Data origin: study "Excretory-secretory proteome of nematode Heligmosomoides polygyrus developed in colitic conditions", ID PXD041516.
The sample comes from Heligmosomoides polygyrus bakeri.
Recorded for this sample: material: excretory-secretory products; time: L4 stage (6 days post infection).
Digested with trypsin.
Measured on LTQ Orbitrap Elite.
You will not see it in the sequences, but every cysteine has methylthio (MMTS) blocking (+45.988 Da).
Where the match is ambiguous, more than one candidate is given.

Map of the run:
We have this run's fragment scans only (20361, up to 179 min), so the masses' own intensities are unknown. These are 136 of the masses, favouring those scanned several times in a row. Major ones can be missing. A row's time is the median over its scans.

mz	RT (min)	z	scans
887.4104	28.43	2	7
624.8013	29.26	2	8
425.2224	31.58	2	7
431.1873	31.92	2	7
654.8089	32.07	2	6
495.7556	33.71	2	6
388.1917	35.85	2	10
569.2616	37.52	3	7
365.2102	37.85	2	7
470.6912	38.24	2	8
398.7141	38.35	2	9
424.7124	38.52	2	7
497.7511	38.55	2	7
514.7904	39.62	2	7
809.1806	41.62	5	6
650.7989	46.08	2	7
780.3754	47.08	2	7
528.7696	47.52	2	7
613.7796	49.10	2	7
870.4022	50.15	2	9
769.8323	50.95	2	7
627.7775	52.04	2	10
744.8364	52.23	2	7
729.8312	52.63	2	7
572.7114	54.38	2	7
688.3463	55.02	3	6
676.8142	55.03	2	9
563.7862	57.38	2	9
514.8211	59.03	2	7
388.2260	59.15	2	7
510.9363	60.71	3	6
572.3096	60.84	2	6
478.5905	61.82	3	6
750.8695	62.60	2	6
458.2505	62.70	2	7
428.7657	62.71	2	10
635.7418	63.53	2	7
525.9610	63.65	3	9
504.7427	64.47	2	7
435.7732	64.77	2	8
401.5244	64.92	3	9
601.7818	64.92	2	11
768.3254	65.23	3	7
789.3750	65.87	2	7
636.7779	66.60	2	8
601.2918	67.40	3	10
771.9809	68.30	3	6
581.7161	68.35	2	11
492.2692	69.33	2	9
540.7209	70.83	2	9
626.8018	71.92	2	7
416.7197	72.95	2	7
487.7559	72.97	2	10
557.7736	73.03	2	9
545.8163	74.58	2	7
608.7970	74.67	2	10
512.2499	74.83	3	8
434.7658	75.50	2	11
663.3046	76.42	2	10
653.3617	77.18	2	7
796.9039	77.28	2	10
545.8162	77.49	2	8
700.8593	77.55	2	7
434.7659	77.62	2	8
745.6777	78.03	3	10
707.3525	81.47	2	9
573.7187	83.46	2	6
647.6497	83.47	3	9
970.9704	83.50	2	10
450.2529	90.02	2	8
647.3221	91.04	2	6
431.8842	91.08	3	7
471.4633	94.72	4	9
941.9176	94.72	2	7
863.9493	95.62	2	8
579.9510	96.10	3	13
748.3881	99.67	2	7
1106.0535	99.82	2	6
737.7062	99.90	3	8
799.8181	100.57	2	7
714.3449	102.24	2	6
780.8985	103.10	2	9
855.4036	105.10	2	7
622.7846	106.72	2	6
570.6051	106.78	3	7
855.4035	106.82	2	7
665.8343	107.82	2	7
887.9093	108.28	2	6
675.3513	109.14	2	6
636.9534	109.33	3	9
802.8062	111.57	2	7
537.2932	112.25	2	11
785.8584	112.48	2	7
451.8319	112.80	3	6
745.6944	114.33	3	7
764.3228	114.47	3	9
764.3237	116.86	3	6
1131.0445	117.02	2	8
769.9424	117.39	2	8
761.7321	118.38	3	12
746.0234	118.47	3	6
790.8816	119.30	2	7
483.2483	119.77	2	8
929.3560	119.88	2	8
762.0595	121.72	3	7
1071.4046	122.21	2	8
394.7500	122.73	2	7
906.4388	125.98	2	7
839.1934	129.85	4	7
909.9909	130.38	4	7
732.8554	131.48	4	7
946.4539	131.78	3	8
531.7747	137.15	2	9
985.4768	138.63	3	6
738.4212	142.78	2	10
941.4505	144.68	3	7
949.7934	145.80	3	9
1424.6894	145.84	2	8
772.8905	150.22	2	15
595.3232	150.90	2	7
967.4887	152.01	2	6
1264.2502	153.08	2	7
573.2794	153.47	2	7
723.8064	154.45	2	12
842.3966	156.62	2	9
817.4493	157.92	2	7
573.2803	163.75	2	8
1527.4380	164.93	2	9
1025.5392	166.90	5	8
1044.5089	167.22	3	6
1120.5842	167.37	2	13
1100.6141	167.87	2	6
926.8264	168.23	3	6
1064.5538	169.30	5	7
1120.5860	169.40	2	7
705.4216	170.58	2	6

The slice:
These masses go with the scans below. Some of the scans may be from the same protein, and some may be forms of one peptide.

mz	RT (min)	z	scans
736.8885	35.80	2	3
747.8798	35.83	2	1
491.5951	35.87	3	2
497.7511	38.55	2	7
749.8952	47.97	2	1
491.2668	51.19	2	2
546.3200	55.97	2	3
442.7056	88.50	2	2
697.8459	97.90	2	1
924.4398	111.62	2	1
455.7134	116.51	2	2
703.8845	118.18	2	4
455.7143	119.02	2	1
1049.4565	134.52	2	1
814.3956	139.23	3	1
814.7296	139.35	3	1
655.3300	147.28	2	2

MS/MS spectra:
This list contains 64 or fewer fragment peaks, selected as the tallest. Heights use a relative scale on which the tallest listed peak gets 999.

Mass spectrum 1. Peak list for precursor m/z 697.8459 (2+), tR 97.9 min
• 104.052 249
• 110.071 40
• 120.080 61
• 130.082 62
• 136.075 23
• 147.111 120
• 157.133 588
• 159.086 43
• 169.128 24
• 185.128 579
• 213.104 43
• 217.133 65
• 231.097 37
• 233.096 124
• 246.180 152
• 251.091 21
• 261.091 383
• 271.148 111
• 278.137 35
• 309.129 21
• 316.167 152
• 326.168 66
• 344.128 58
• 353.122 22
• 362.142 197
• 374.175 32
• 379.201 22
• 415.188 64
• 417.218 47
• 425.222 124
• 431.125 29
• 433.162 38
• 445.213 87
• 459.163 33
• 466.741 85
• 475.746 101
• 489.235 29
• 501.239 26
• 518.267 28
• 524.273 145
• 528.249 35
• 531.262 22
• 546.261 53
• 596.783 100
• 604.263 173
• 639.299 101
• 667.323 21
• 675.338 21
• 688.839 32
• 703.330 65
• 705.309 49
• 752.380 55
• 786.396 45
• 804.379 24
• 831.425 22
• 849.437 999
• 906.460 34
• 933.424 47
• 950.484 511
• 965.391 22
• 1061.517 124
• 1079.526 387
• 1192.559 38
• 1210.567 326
Ranked matches:
- ALMETPLDYDVK, probability 0.99
Ions assigned: y1 +K at 147.111, y2 +V at 246.180, y4 +YD at 524.273, y5 +D at 639.299, y6 +L at 752.380, y7 +P at 849.437, y7++ at 425.222, y8 +T at 950.484, y8++ at 475.746, y9 +E at 1079.526, y10 +M at 1210.567, b2 +AL at 185.128, b3 +M at 316.167, b4 +E at 445.213, b5 +T at 546.261, y7-H2O at 831.425, y8-H2O++ at 466.741, y9-H2O at 1061.517, y9-H2O++ at 531.262, y10-H2O at 1192.559, y10-H2O++ at 596.783, b5-H2O at 528.249, a2 at 157.133, a4 at 417.218, a5 at 518.267, p-H2O++ at 688.839, internal ET at 231.097, internal ME-CO at 233.096, internal ME at 261.091, internal MET-H2O at 344.128, internal MET at 362.142, internal LME at 374.175, internal PLDY at 489.235, internal PLDYD at 604.263, internal PLDYDV at 703.330, M immonium at 104.052, Y immonium at 136.075

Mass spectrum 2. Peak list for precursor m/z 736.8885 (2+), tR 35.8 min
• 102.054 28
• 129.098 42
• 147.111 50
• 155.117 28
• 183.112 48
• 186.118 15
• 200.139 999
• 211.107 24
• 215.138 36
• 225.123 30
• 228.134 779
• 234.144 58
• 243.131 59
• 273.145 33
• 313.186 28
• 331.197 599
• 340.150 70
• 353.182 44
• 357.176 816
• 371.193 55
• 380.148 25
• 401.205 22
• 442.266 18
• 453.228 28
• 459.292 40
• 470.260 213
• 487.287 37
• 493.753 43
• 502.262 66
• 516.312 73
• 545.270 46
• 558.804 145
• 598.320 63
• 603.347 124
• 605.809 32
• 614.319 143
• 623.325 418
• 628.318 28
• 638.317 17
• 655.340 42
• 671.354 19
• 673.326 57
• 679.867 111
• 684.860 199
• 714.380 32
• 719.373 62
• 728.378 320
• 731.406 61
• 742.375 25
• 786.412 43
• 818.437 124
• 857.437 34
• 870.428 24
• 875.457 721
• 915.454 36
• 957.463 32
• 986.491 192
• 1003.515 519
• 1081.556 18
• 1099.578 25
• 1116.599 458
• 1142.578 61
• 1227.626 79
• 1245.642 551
Ranked matches:
- NIELQGSQSGKPSK, probability 0.99
Ions assigned: y1 +K at 147.111, y2 +S at 234.144, y3 +P at 331.197, y4 +K at 459.292, y5 +G at 516.312, y6 +S at 603.347, y7 +Q at 731.406, y8 +S at 818.437, y9 +G at 875.457, y10 +Q at 1003.515, y10++ at 502.262, y11 +L at 1116.599, y11++ at 558.804, y12 +E at 1245.642, y12++ at 623.325, y13++ +I at 679.867, b2 +NI at 228.134, b3 +E at 357.176, b4 +L at 470.260, b5 +Q at 598.320, b6 +G at 655.340, b7 +S at 742.375, b8 +Q at 870.428, b9 +S at 957.463, b11 +GK at 1142.578, y3-H2O at 313.186, y4-NH3 at 442.266, y7-NH3 at 714.380, y8-NH3++ at 401.205, y10-NH3 at 986.491, y10-NH3++ at 493.753, y11-NH3 at 1099.578, y12-H2O at 1227.626, y12-H2O++ at 614.319, y13-NH3++ at 671.354, b2-NH3 at 211.107, b3-NH3 at 340.150, b6-NH3 at 638.317, a2 at 200.139, p-NH3++ at 728.378, internal ELQ-H2O at 353.182, internal ELQ at 371.193, E immonium at 102.054

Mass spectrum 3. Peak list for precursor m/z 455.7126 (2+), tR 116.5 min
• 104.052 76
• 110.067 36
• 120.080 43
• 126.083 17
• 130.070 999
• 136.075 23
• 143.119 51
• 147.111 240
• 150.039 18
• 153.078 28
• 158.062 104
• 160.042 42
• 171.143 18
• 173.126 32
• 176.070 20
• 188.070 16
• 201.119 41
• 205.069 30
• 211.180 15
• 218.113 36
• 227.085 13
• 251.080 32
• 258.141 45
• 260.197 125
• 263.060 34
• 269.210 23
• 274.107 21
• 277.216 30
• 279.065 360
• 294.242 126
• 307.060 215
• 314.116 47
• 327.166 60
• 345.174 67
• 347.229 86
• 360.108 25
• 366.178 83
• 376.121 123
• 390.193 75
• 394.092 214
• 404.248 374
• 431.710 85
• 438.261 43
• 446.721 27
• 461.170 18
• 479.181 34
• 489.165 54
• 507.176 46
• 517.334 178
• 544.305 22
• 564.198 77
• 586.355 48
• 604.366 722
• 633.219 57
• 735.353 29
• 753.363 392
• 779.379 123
Ranked matches:
- [+26.0157]-MCSIGSLK, probability 0.90
Ions assigned: y1 +K at 147.111, y2 +L at 260.197, y3 +S at 347.229, y4 +G at 404.248, y5 +I at 517.334, y6 +S at 604.366, y7 +C at 753.363, b1 +[+26.0157]-M at 158.062, b2 +C at 307.060, b3 +S at 394.092, b4 +I at 507.176, b5 +G at 564.198, y6-H2O at 586.355, y7-H2O at 735.353, b4-H2O at 489.165, b6-H2O at 633.219, a1 at 130.070, a2 at 279.065, a4 at 479.181, internal SIGS at 345.174, M immonium at 104.052

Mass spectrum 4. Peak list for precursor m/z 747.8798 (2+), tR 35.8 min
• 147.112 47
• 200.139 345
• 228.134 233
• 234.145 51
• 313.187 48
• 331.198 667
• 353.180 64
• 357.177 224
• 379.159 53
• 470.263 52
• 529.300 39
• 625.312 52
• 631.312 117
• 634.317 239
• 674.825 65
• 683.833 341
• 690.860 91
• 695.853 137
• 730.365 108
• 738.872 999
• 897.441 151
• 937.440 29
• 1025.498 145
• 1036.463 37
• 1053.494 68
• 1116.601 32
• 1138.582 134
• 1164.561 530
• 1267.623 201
Ranked matches: no confident match

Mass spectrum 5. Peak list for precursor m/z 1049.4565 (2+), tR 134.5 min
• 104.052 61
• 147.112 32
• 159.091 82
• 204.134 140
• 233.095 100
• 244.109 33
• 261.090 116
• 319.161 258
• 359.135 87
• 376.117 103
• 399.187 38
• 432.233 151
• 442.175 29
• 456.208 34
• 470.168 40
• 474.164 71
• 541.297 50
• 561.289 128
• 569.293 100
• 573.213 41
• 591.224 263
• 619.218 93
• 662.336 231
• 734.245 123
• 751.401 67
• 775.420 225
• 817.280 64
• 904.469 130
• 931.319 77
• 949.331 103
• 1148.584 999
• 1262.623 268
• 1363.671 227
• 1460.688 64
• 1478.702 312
Ranked matches:
- MEDGWDTNPFELTEIDGK via the M+1 peak, probability 0.99
Ions assigned: y1 +K at 147.112, y2 +G at 204.134, y3 +D at 319.161, y5 +EI at 561.289, y6 +T at 662.336, y7 +L at 775.420, y8 +E at 904.469, y10 +PF at 1148.584, y11 +N at 1262.623, y12 +T at 1363.671, y13 +D at 1478.702, b2 +ME at 261.090, b3 +D at 376.117, b5 +GW at 619.218, b6 +D at 734.245, b8 +TN at 949.331, y13-H2O at 1460.688, b7-H2O at 817.280, b8-H2O at 931.319, a2 at 233.095, a5 at 591.224, internal GW at 244.109, internal DGW at 359.135, internal DGWD at 474.164, M immonium at 104.052, W immonium at 159.091

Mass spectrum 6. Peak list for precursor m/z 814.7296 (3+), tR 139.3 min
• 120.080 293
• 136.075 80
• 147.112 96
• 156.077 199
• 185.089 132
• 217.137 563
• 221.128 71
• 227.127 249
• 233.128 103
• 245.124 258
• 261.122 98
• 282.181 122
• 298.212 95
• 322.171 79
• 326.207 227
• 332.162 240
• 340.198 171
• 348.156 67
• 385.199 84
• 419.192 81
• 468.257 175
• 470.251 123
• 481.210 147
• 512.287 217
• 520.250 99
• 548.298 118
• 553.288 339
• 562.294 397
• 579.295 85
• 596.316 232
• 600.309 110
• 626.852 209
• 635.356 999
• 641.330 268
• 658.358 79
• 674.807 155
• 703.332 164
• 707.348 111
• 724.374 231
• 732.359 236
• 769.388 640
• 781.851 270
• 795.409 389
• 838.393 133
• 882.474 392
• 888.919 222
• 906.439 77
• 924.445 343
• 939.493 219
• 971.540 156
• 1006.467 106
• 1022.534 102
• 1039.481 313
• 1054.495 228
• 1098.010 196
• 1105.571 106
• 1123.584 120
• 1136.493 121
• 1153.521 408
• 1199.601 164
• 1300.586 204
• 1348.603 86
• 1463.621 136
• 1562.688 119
Ranked matches:
- MISPYATIVDCPEFHAALSAEK via the M+3 peak, probability 0.90
Ions assigned: y1 +K at 147.112, y11 at 1199.601, y11++ at 600.309, y12 +C at 1348.603, y12++ at 674.807, y13 +D at 1463.621, y14 +V at 1562.688, y14++ at 781.851, y15++ +I at 838.393, y16++ +T at 888.919, y17++ +A at 924.445, y19++ +PY at 1054.495, y19+++ at 703.332, y20++ +S at 1098.010, b3 +MIS at 332.162, a2 at 217.137, internal SPY at 348.156, internal SPYA at 419.192, F immonium at 120.080, Y immonium at 136.075

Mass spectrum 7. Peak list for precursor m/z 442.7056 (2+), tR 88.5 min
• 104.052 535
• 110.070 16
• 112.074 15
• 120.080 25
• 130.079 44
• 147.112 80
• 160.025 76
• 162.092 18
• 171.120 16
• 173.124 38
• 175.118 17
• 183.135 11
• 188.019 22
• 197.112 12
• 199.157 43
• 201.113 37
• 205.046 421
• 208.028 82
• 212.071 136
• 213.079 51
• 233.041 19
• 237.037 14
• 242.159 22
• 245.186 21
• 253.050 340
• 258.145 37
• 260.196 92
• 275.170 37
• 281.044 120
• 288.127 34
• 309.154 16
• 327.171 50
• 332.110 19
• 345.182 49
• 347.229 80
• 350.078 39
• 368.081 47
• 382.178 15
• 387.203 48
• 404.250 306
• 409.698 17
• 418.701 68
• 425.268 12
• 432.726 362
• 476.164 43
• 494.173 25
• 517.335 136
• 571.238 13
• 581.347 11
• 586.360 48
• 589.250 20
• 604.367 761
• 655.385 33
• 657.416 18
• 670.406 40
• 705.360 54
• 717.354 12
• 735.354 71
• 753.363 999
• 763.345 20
Compared with scan 3, the neutral mass is about 26.01 Da lighter. Recurring here: scan 3's y1, y2, y3, y4, y5, y6 and y7. Moved by the same mass: that scan's b2 to 281.044, b3 to 368.081.
Ranked matches:
- MCSIGSLK, probability 0.99
Ions assigned: y1 +K at 147.112, y2 +L at 260.196, y3 +S at 347.229, y4 +G at 404.250, y5 +I at 517.335, y6 +S at 604.367, y7 +C at 753.363, b2 +MC at 281.044, b3 +S at 368.081, y6-H2O at 586.360, y7-H2O at 735.354, a2 at 253.050, internal CS at 237.037, internal SIG at 258.145, M immonium at 104.052

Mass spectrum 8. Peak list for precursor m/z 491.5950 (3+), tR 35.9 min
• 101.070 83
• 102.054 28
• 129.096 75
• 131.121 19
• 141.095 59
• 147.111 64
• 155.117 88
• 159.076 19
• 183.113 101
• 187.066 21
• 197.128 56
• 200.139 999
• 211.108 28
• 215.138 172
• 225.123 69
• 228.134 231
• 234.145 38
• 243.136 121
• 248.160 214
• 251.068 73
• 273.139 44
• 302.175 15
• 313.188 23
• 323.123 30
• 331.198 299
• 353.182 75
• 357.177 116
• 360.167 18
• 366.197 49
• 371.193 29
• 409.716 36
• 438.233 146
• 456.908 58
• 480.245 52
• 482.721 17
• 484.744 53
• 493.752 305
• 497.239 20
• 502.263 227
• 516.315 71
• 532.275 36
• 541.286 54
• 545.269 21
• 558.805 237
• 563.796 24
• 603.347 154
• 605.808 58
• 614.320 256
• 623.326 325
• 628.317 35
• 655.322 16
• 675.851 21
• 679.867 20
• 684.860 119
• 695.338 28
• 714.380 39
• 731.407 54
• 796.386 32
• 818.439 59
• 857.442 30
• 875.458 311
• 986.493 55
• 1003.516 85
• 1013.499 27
The same neutral mass as scan 2, at another charge and at about the same time. Recurring here: that scan's y7, y8, y9, y10, y10++, y11++, y12++ and y13++.
Ranked matches:
- NIELQGSQSGKPSK, probability 0.99
Ions assigned: y1 +K at 147.111, y2 +S at 234.145, y3 +P at 331.198, y5 +GK at 516.315, y6 +S at 603.347, y6++ at 302.175, y7 +Q at 731.407, y8 +S at 818.439, y9 +G at 875.458, y9++ at 438.233, y10 +Q at 1003.516, y10++ at 502.263, y11++ +L at 558.805, y12++ +E at 623.326, y13++ +I at 679.867, b2 +NI at 228.134, b3 +E at 357.177, y3-H2O at 313.188, y7-NH3 at 714.380, y9-H2O at 857.442, y10-NH3 at 986.493, y10-NH3++ at 493.752, y12-H2O++ at 614.320, b2-NH3 at 211.108, b13-NH3++ at 655.322, a2 at 200.139, internal IE-CO at 215.138, internal IE-H2O at 225.123, internal IE at 243.136, internal ELQ-H2O at 353.182, internal ELQ at 371.193, Q immonium at 101.070, E immonium at 102.054

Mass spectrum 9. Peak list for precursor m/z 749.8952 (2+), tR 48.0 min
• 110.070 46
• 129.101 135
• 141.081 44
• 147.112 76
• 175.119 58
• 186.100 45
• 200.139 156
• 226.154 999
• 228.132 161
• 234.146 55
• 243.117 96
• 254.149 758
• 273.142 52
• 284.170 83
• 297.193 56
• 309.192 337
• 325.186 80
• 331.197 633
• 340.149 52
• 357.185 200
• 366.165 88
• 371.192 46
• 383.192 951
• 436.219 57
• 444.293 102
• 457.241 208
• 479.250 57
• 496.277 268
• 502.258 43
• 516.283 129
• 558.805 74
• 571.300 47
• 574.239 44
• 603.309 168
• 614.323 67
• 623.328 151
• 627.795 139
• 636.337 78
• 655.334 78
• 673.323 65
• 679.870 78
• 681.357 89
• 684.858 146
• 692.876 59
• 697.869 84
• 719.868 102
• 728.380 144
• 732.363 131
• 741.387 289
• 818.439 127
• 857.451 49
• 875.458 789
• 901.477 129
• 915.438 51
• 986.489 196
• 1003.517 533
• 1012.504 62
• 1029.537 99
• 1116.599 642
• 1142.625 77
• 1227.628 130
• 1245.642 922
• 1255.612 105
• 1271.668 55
Against scan 8, this peptide measures about 26.01 Da heavier. Recurring here: scan 8's y3, y8, y9, y10, y10++, y11++, y12++ and y13++. Shifted by that mass: that scan's b2 to 254.149, b3 to 383.192.
Ranked matches:
- [+26.0157]-NIELQGSQSGKPSK, probability 0.60
Ions assigned: y1 +K at 147.112, y2 +S at 234.146, y3 +P at 331.197, y8 at 818.439, y9 +G at 875.458, y10 +Q at 1003.517, y10++ at 502.258, y11 +L at 1116.599, y11++ at 558.805, y12 +E at 1245.642, y12++ at 623.328, y13++ +I at 679.870, b2 +[+26.0157]-NI at 254.149, b3 +E at 383.192, b4 +L at 496.277, b6 +QG at 681.357, y1-H2O at 129.101, y9-H2O at 857.451, y10-NH3 at 986.489, y12-H2O at 1227.628, y12-H2O++ at 614.323, b3-NH3 at 366.165, b4-NH3 at 479.250, a2 at 226.154, p-NH3++ at 741.387, internal ELQ at 371.192

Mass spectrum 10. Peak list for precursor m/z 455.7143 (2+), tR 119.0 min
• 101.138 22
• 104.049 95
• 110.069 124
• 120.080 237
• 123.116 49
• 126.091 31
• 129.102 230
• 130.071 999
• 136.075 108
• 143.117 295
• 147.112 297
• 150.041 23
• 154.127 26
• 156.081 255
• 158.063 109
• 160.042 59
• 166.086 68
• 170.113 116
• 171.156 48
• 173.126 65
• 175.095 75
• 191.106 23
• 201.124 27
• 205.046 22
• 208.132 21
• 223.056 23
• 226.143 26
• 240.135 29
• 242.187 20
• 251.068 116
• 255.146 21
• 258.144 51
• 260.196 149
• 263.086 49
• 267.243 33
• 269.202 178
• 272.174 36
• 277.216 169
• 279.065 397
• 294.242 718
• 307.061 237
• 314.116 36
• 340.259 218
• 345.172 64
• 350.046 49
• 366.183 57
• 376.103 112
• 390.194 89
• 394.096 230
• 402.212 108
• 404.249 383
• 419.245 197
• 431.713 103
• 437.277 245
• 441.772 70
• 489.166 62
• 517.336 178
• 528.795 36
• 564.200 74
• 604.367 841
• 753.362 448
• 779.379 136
Same precursor as scan 3, but 3 min later. Recurring here: that scan's b3, b5, y1, y2, y4, y5, y6 and y7.
Ranked matches:
- [+26.0157]-MCSIGSLK, probability 0.90
Ions assigned: y1 +K at 147.112, y2 +L at 260.196, y4 +GS at 404.249, y5 +I at 517.336, y6 +S at 604.367, y7 +C at 753.362, b1 +[+26.0157]-M at 158.063, b2 +C at 307.061, b3 +S at 394.096, b5 +IG at 564.200, y1-H2O at 129.102, y2-H2O at 242.187, b4-H2O at 489.166, a1 at 130.071, a2 at 279.065, internal SI at 201.124, internal SIG-H2O at 240.135, internal SIG at 258.144

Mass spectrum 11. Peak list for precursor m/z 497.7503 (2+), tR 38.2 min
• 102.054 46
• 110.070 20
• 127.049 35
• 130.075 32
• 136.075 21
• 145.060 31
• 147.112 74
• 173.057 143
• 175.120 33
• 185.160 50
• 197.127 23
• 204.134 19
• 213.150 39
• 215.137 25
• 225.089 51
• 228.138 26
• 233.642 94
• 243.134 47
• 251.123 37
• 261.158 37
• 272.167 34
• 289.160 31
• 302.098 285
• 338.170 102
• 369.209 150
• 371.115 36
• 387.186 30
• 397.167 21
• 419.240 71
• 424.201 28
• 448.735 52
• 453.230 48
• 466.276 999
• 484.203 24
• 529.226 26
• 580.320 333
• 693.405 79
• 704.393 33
Ranked matches:
- GDELNPPPR, probability 0.99
Ions assigned: y1 +R at 175.120, y4 +PPP at 466.276, y4++ at 233.642, y5 +N at 580.320, y6 +L at 693.405, b2 +GD at 173.057, b3 +E at 302.098, b5 +LN at 529.226, b4-H2O at 397.167, a2 at 145.060, internal EL-CO at 215.137, internal EL at 243.134, E immonium at 102.054

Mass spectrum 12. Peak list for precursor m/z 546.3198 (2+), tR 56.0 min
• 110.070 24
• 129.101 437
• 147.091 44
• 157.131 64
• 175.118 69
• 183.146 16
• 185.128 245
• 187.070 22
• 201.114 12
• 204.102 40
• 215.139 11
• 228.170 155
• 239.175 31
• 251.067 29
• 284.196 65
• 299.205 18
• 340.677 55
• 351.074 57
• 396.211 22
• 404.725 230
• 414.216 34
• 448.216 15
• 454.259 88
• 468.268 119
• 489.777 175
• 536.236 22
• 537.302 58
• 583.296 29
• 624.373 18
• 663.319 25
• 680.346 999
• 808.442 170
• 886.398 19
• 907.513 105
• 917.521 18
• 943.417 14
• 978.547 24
Ranked matches: no reliable match

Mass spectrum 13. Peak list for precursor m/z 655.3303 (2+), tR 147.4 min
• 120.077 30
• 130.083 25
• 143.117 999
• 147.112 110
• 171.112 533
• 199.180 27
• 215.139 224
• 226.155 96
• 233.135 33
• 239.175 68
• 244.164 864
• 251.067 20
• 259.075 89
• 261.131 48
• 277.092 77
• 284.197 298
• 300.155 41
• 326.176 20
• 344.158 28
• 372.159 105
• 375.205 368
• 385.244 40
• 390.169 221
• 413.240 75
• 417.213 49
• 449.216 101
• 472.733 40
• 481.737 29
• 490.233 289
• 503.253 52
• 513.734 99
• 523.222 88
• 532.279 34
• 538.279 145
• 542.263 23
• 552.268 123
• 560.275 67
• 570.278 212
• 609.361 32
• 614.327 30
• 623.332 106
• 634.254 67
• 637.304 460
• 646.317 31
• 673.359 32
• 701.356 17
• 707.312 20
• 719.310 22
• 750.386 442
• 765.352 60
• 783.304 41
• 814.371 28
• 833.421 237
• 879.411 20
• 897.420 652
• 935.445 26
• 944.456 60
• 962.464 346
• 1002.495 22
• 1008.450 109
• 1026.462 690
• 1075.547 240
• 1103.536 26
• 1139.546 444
Ranked matches:
- GILEM[+15.9949]LFDMPK, probability 0.80
- GLLEM[+15.9949]LFDMPK, probability 0.20
The sequence fits with Ile and with Leu.
Ions assigned for the first candidate: y1 +K at 147.112, y2 +P at 244.164, y3 +M at 375.205, y4 +D at 490.233, y5 +F at 637.304, y6 +L at 750.386, y7 +M[+15.9949] at 897.420, y7++ at 449.216, y8 +E at 1026.462, y8++ at 513.734, y9 +L at 1139.546, y9++ at 570.278, b2 +GI at 171.112, b3 +L at 284.197, b4 +E at 413.240, b5 +M[+15.9949] at 560.275, b6 +L at 673.359, b8 +FD at 935.445, y2-H2O at 226.155, y7-CH4SO at 833.421, y7-H2O at 879.411, y7-CH4SO++ at 417.213, y8-CH4SO at 962.464, y8-H2O at 1008.450, y8-CH4SO++ at 481.737, y9-CH4SO at 1075.547, y9-CH4SO++ at 538.279, b5-H2O at 542.263, b6-CH4SO at 609.361, b9-CH4SO at 1002.495, a2 at 143.117, a4 at 385.244, a5 at 532.279, p-CH4SO++ at 623.332, internal LEM[+15.9949]-H2O at 372.159, internal LEM[+15.9949] at 390.169, internal ILEM[+15.9949] at 503.253, internal M[+15.9949]LFD at 523.222

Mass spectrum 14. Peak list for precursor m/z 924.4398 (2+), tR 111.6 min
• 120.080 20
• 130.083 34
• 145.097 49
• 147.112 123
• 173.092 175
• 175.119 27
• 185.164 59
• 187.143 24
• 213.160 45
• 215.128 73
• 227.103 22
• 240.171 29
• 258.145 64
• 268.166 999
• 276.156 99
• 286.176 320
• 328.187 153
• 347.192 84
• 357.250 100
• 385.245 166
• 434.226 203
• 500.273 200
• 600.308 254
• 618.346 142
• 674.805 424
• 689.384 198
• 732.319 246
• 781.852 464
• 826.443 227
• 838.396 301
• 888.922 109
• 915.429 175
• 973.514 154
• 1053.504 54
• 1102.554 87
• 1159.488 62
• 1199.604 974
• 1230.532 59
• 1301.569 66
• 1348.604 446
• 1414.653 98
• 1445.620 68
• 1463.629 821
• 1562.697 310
Ranked matches:
- ATIVDCPEFHAALSAEK, probability 0.99
Ions assigned: y1 +K at 147.112, y2 +E at 276.156, y3 +A at 347.192, y4 +S at 434.226, y6 +AL at 618.346, y7 +A at 689.384, y8 +H at 826.443, y9 +F at 973.514, y10 +E at 1102.554, y11 +P at 1199.604, y11++ at 600.308, y12 +C at 1348.604, y12++ at 674.805, y13 +D at 1463.629, y13++ at 732.319, y14 +V at 1562.697, y14++ at 781.852, y15++ +I at 838.396, y16++ +T at 888.922, b2 +AT at 173.092, b3 +I at 286.176, b4 +V at 385.245, b5 +D at 500.273, b10 at 1159.488, b11 +A at 1230.532, b12 +A at 1301.569, b13 +L at 1414.653, y2-H2O at 258.145, y13-H2O at 1445.620, b3-H2O at 268.166, a2 at 145.097, a4 at 357.250, p-H2O++ at 915.429, internal IV-CO at 185.164, internal IV at 213.160, internal PE at 227.103, internal IVD at 328.187, F immonium at 120.080

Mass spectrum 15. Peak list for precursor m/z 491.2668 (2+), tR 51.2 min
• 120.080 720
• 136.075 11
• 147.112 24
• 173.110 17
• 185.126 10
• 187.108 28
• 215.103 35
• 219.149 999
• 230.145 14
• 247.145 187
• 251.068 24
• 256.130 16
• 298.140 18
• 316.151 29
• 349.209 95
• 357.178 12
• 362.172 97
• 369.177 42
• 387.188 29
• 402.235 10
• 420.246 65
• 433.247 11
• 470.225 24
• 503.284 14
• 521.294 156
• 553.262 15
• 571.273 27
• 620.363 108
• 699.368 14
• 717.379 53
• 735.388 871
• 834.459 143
Ranked matches:
- FVDVTATTK, probability 0.99
Ions assigned: y1 +K at 147.112, y3 +TT at 349.209, y4 +A at 420.246, y5 +T at 521.294, y6 +V at 620.363, y7 +D at 735.388, y8 +V at 834.459, b2 +FV at 247.145, b3 +D at 362.172, y4-H2O at 402.235, y5-H2O at 503.284, y7-H2O at 717.379, a2 at 219.149, internal VD-CO at 187.108, internal VD at 215.103, internal DVT-H2O at 298.140, internal DVT at 316.151, internal DVTA at 387.188, F immonium at 120.080

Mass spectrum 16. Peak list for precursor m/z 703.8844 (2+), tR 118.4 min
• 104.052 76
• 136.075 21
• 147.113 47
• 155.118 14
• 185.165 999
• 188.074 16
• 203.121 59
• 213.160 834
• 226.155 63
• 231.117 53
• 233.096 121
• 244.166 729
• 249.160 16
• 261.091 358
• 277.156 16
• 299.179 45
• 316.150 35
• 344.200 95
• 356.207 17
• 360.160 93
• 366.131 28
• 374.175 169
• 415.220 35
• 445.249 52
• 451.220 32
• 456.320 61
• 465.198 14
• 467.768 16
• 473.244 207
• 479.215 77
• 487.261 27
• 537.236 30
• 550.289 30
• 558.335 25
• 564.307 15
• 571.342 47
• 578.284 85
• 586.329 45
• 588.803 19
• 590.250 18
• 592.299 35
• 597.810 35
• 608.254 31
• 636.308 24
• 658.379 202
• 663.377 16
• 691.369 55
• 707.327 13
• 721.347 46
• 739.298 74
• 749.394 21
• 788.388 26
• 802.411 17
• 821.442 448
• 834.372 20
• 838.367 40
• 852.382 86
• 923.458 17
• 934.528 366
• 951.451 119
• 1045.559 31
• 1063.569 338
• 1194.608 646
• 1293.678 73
Ranked matches:
- IVMELYSDIVPK, probability 0.99
Ions assigned: y1 +K at 147.113, y2 +P at 244.166, y4 +IV at 456.320, y5 +D at 571.342, y6 +S at 658.379, y7 +Y at 821.442, y8 +L at 934.528, y8++ at 467.768, y9 +E at 1063.569, y10 +M at 1194.608, y10++ at 597.810, y11 +V at 1293.678, b2 +IV at 213.160, b3 +M at 344.200, b4 +E at 473.244, b5 +L at 586.329, b6 +Y at 749.394, b8 +SD at 951.451, y2-H2O at 226.155, y9-H2O at 1045.559, y10-H2O++ at 588.803, a2 at 185.165, a4 at 445.249, a5 at 558.335, a8 at 923.458, internal VM-CO at 203.121, internal VM at 231.117, internal ME-CO at 233.096, internal LY-CO at 249.160, internal ME at 261.091, internal LY at 277.156, internal SDI at 316.150, internal VME at 360.160, internal YSD at 366.131, internal MEL at 374.175, internal SDIV at 415.220, internal LYSD at 479.215, internal MELY at 537.236, M immonium at 104.052, Y immonium at 136.075

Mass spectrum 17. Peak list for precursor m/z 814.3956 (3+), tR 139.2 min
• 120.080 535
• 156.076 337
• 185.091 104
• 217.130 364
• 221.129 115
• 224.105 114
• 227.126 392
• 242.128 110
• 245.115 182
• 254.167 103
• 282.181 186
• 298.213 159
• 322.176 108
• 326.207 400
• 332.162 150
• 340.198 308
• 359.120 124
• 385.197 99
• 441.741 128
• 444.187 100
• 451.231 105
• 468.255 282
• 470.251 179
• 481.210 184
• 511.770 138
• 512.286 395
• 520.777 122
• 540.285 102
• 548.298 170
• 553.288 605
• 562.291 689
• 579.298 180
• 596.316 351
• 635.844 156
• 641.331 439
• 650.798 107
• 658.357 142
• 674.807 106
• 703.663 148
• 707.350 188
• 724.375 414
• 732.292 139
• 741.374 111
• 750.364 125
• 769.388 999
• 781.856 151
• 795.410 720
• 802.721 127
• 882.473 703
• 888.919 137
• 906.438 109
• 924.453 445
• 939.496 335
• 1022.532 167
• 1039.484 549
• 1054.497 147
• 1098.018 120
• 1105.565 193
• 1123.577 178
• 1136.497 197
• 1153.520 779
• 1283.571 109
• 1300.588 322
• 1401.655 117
Ranked matches:
- MISPYATIVDCPEFHAALSAEK via the M+2 peak, probability 0.45
Ions assigned: y12++ at 674.807, y14++ +VD at 781.856, y16++ +TI at 888.919, y17++ +A at 924.453, y19++ +PY at 1054.497, y20++ +S at 1098.018, b3 +MIS at 332.162, b2-H2O at 227.126, F immonium at 120.080

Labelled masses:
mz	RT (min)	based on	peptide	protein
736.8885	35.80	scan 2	NIELQGSQSGKPSK	Peptidyl-prolyl cis-trans isomerase (A0A183FEJ2)
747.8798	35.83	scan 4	not assigned	-
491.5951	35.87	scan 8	NIELQGSQSGKPSK	Peptidyl-prolyl cis-trans isomerase (A0A183FEJ2)
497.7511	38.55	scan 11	GDELNPPPR	ARI
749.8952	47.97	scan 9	[+26.0157]-NIELQGSQSGKPSK (uncertain)	Peptidyl-prolyl cis-trans isomerase (A0A183FEJ2), if the peptide is right
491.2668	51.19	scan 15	FVDVTATTK	ARI
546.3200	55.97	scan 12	not assigned	-
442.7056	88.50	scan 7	MCSIGSLK	ARI
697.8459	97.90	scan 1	ALMETPLDYDVK	Annexin (A0A183F9D9)
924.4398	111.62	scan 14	ATIVDCPEFHAALSAEK	Annexin (A0A183F9D9)
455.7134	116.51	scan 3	[+26.0157]-MCSIGSLK	ARI
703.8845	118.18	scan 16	IVMELYSDIVPK	Peptidyl-prolyl cis-trans isomerase (A0A183FEJ2)
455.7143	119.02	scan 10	[+26.0157]-MCSIGSLK	ARI
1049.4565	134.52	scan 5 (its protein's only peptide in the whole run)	MEDGWDTNPFELTEIDGK via the M+1 peak	M20_dimer domain-containing protein (A0A183FV65) (rests on one peptide)
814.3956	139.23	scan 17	MISPYATIVDCPEFHAALSAEK via the M+2 peak (only a guess)	Annexin (A0A183F9D9), if the peptide is right
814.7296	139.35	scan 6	MISPYATIVDCPEFHAALSAEK via the M+3 peak	Annexin (A0A183F9D9)
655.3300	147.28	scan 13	GILEM[+15.9949]LFDMPK (I or L uncertain)	ARI

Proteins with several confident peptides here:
- Scans 1, 6 and 14: 3 peptides of Annexin (HPBE_LOCUS2782, A0A183F9D9). These scans cover residues 1-22 and 80-91 of its 146 residues. Scan 17 may belong here too.
- Scans 2, 8 and 16: 2 peptides of Peptidyl-prolyl cis-trans isomerase (A0A183FEJ2). These scans cover residues 51-62 and 179-192 of its 202 residues. Scan 9 may belong here too.
- Scans 3, 7, 10, 11, 13 and 15: 4 peptides of Alarmin release inhibitor (ARI, A0A3P7XL18). These scans cover residues 129-139, 212-219 and 224-241 of its 297 residues.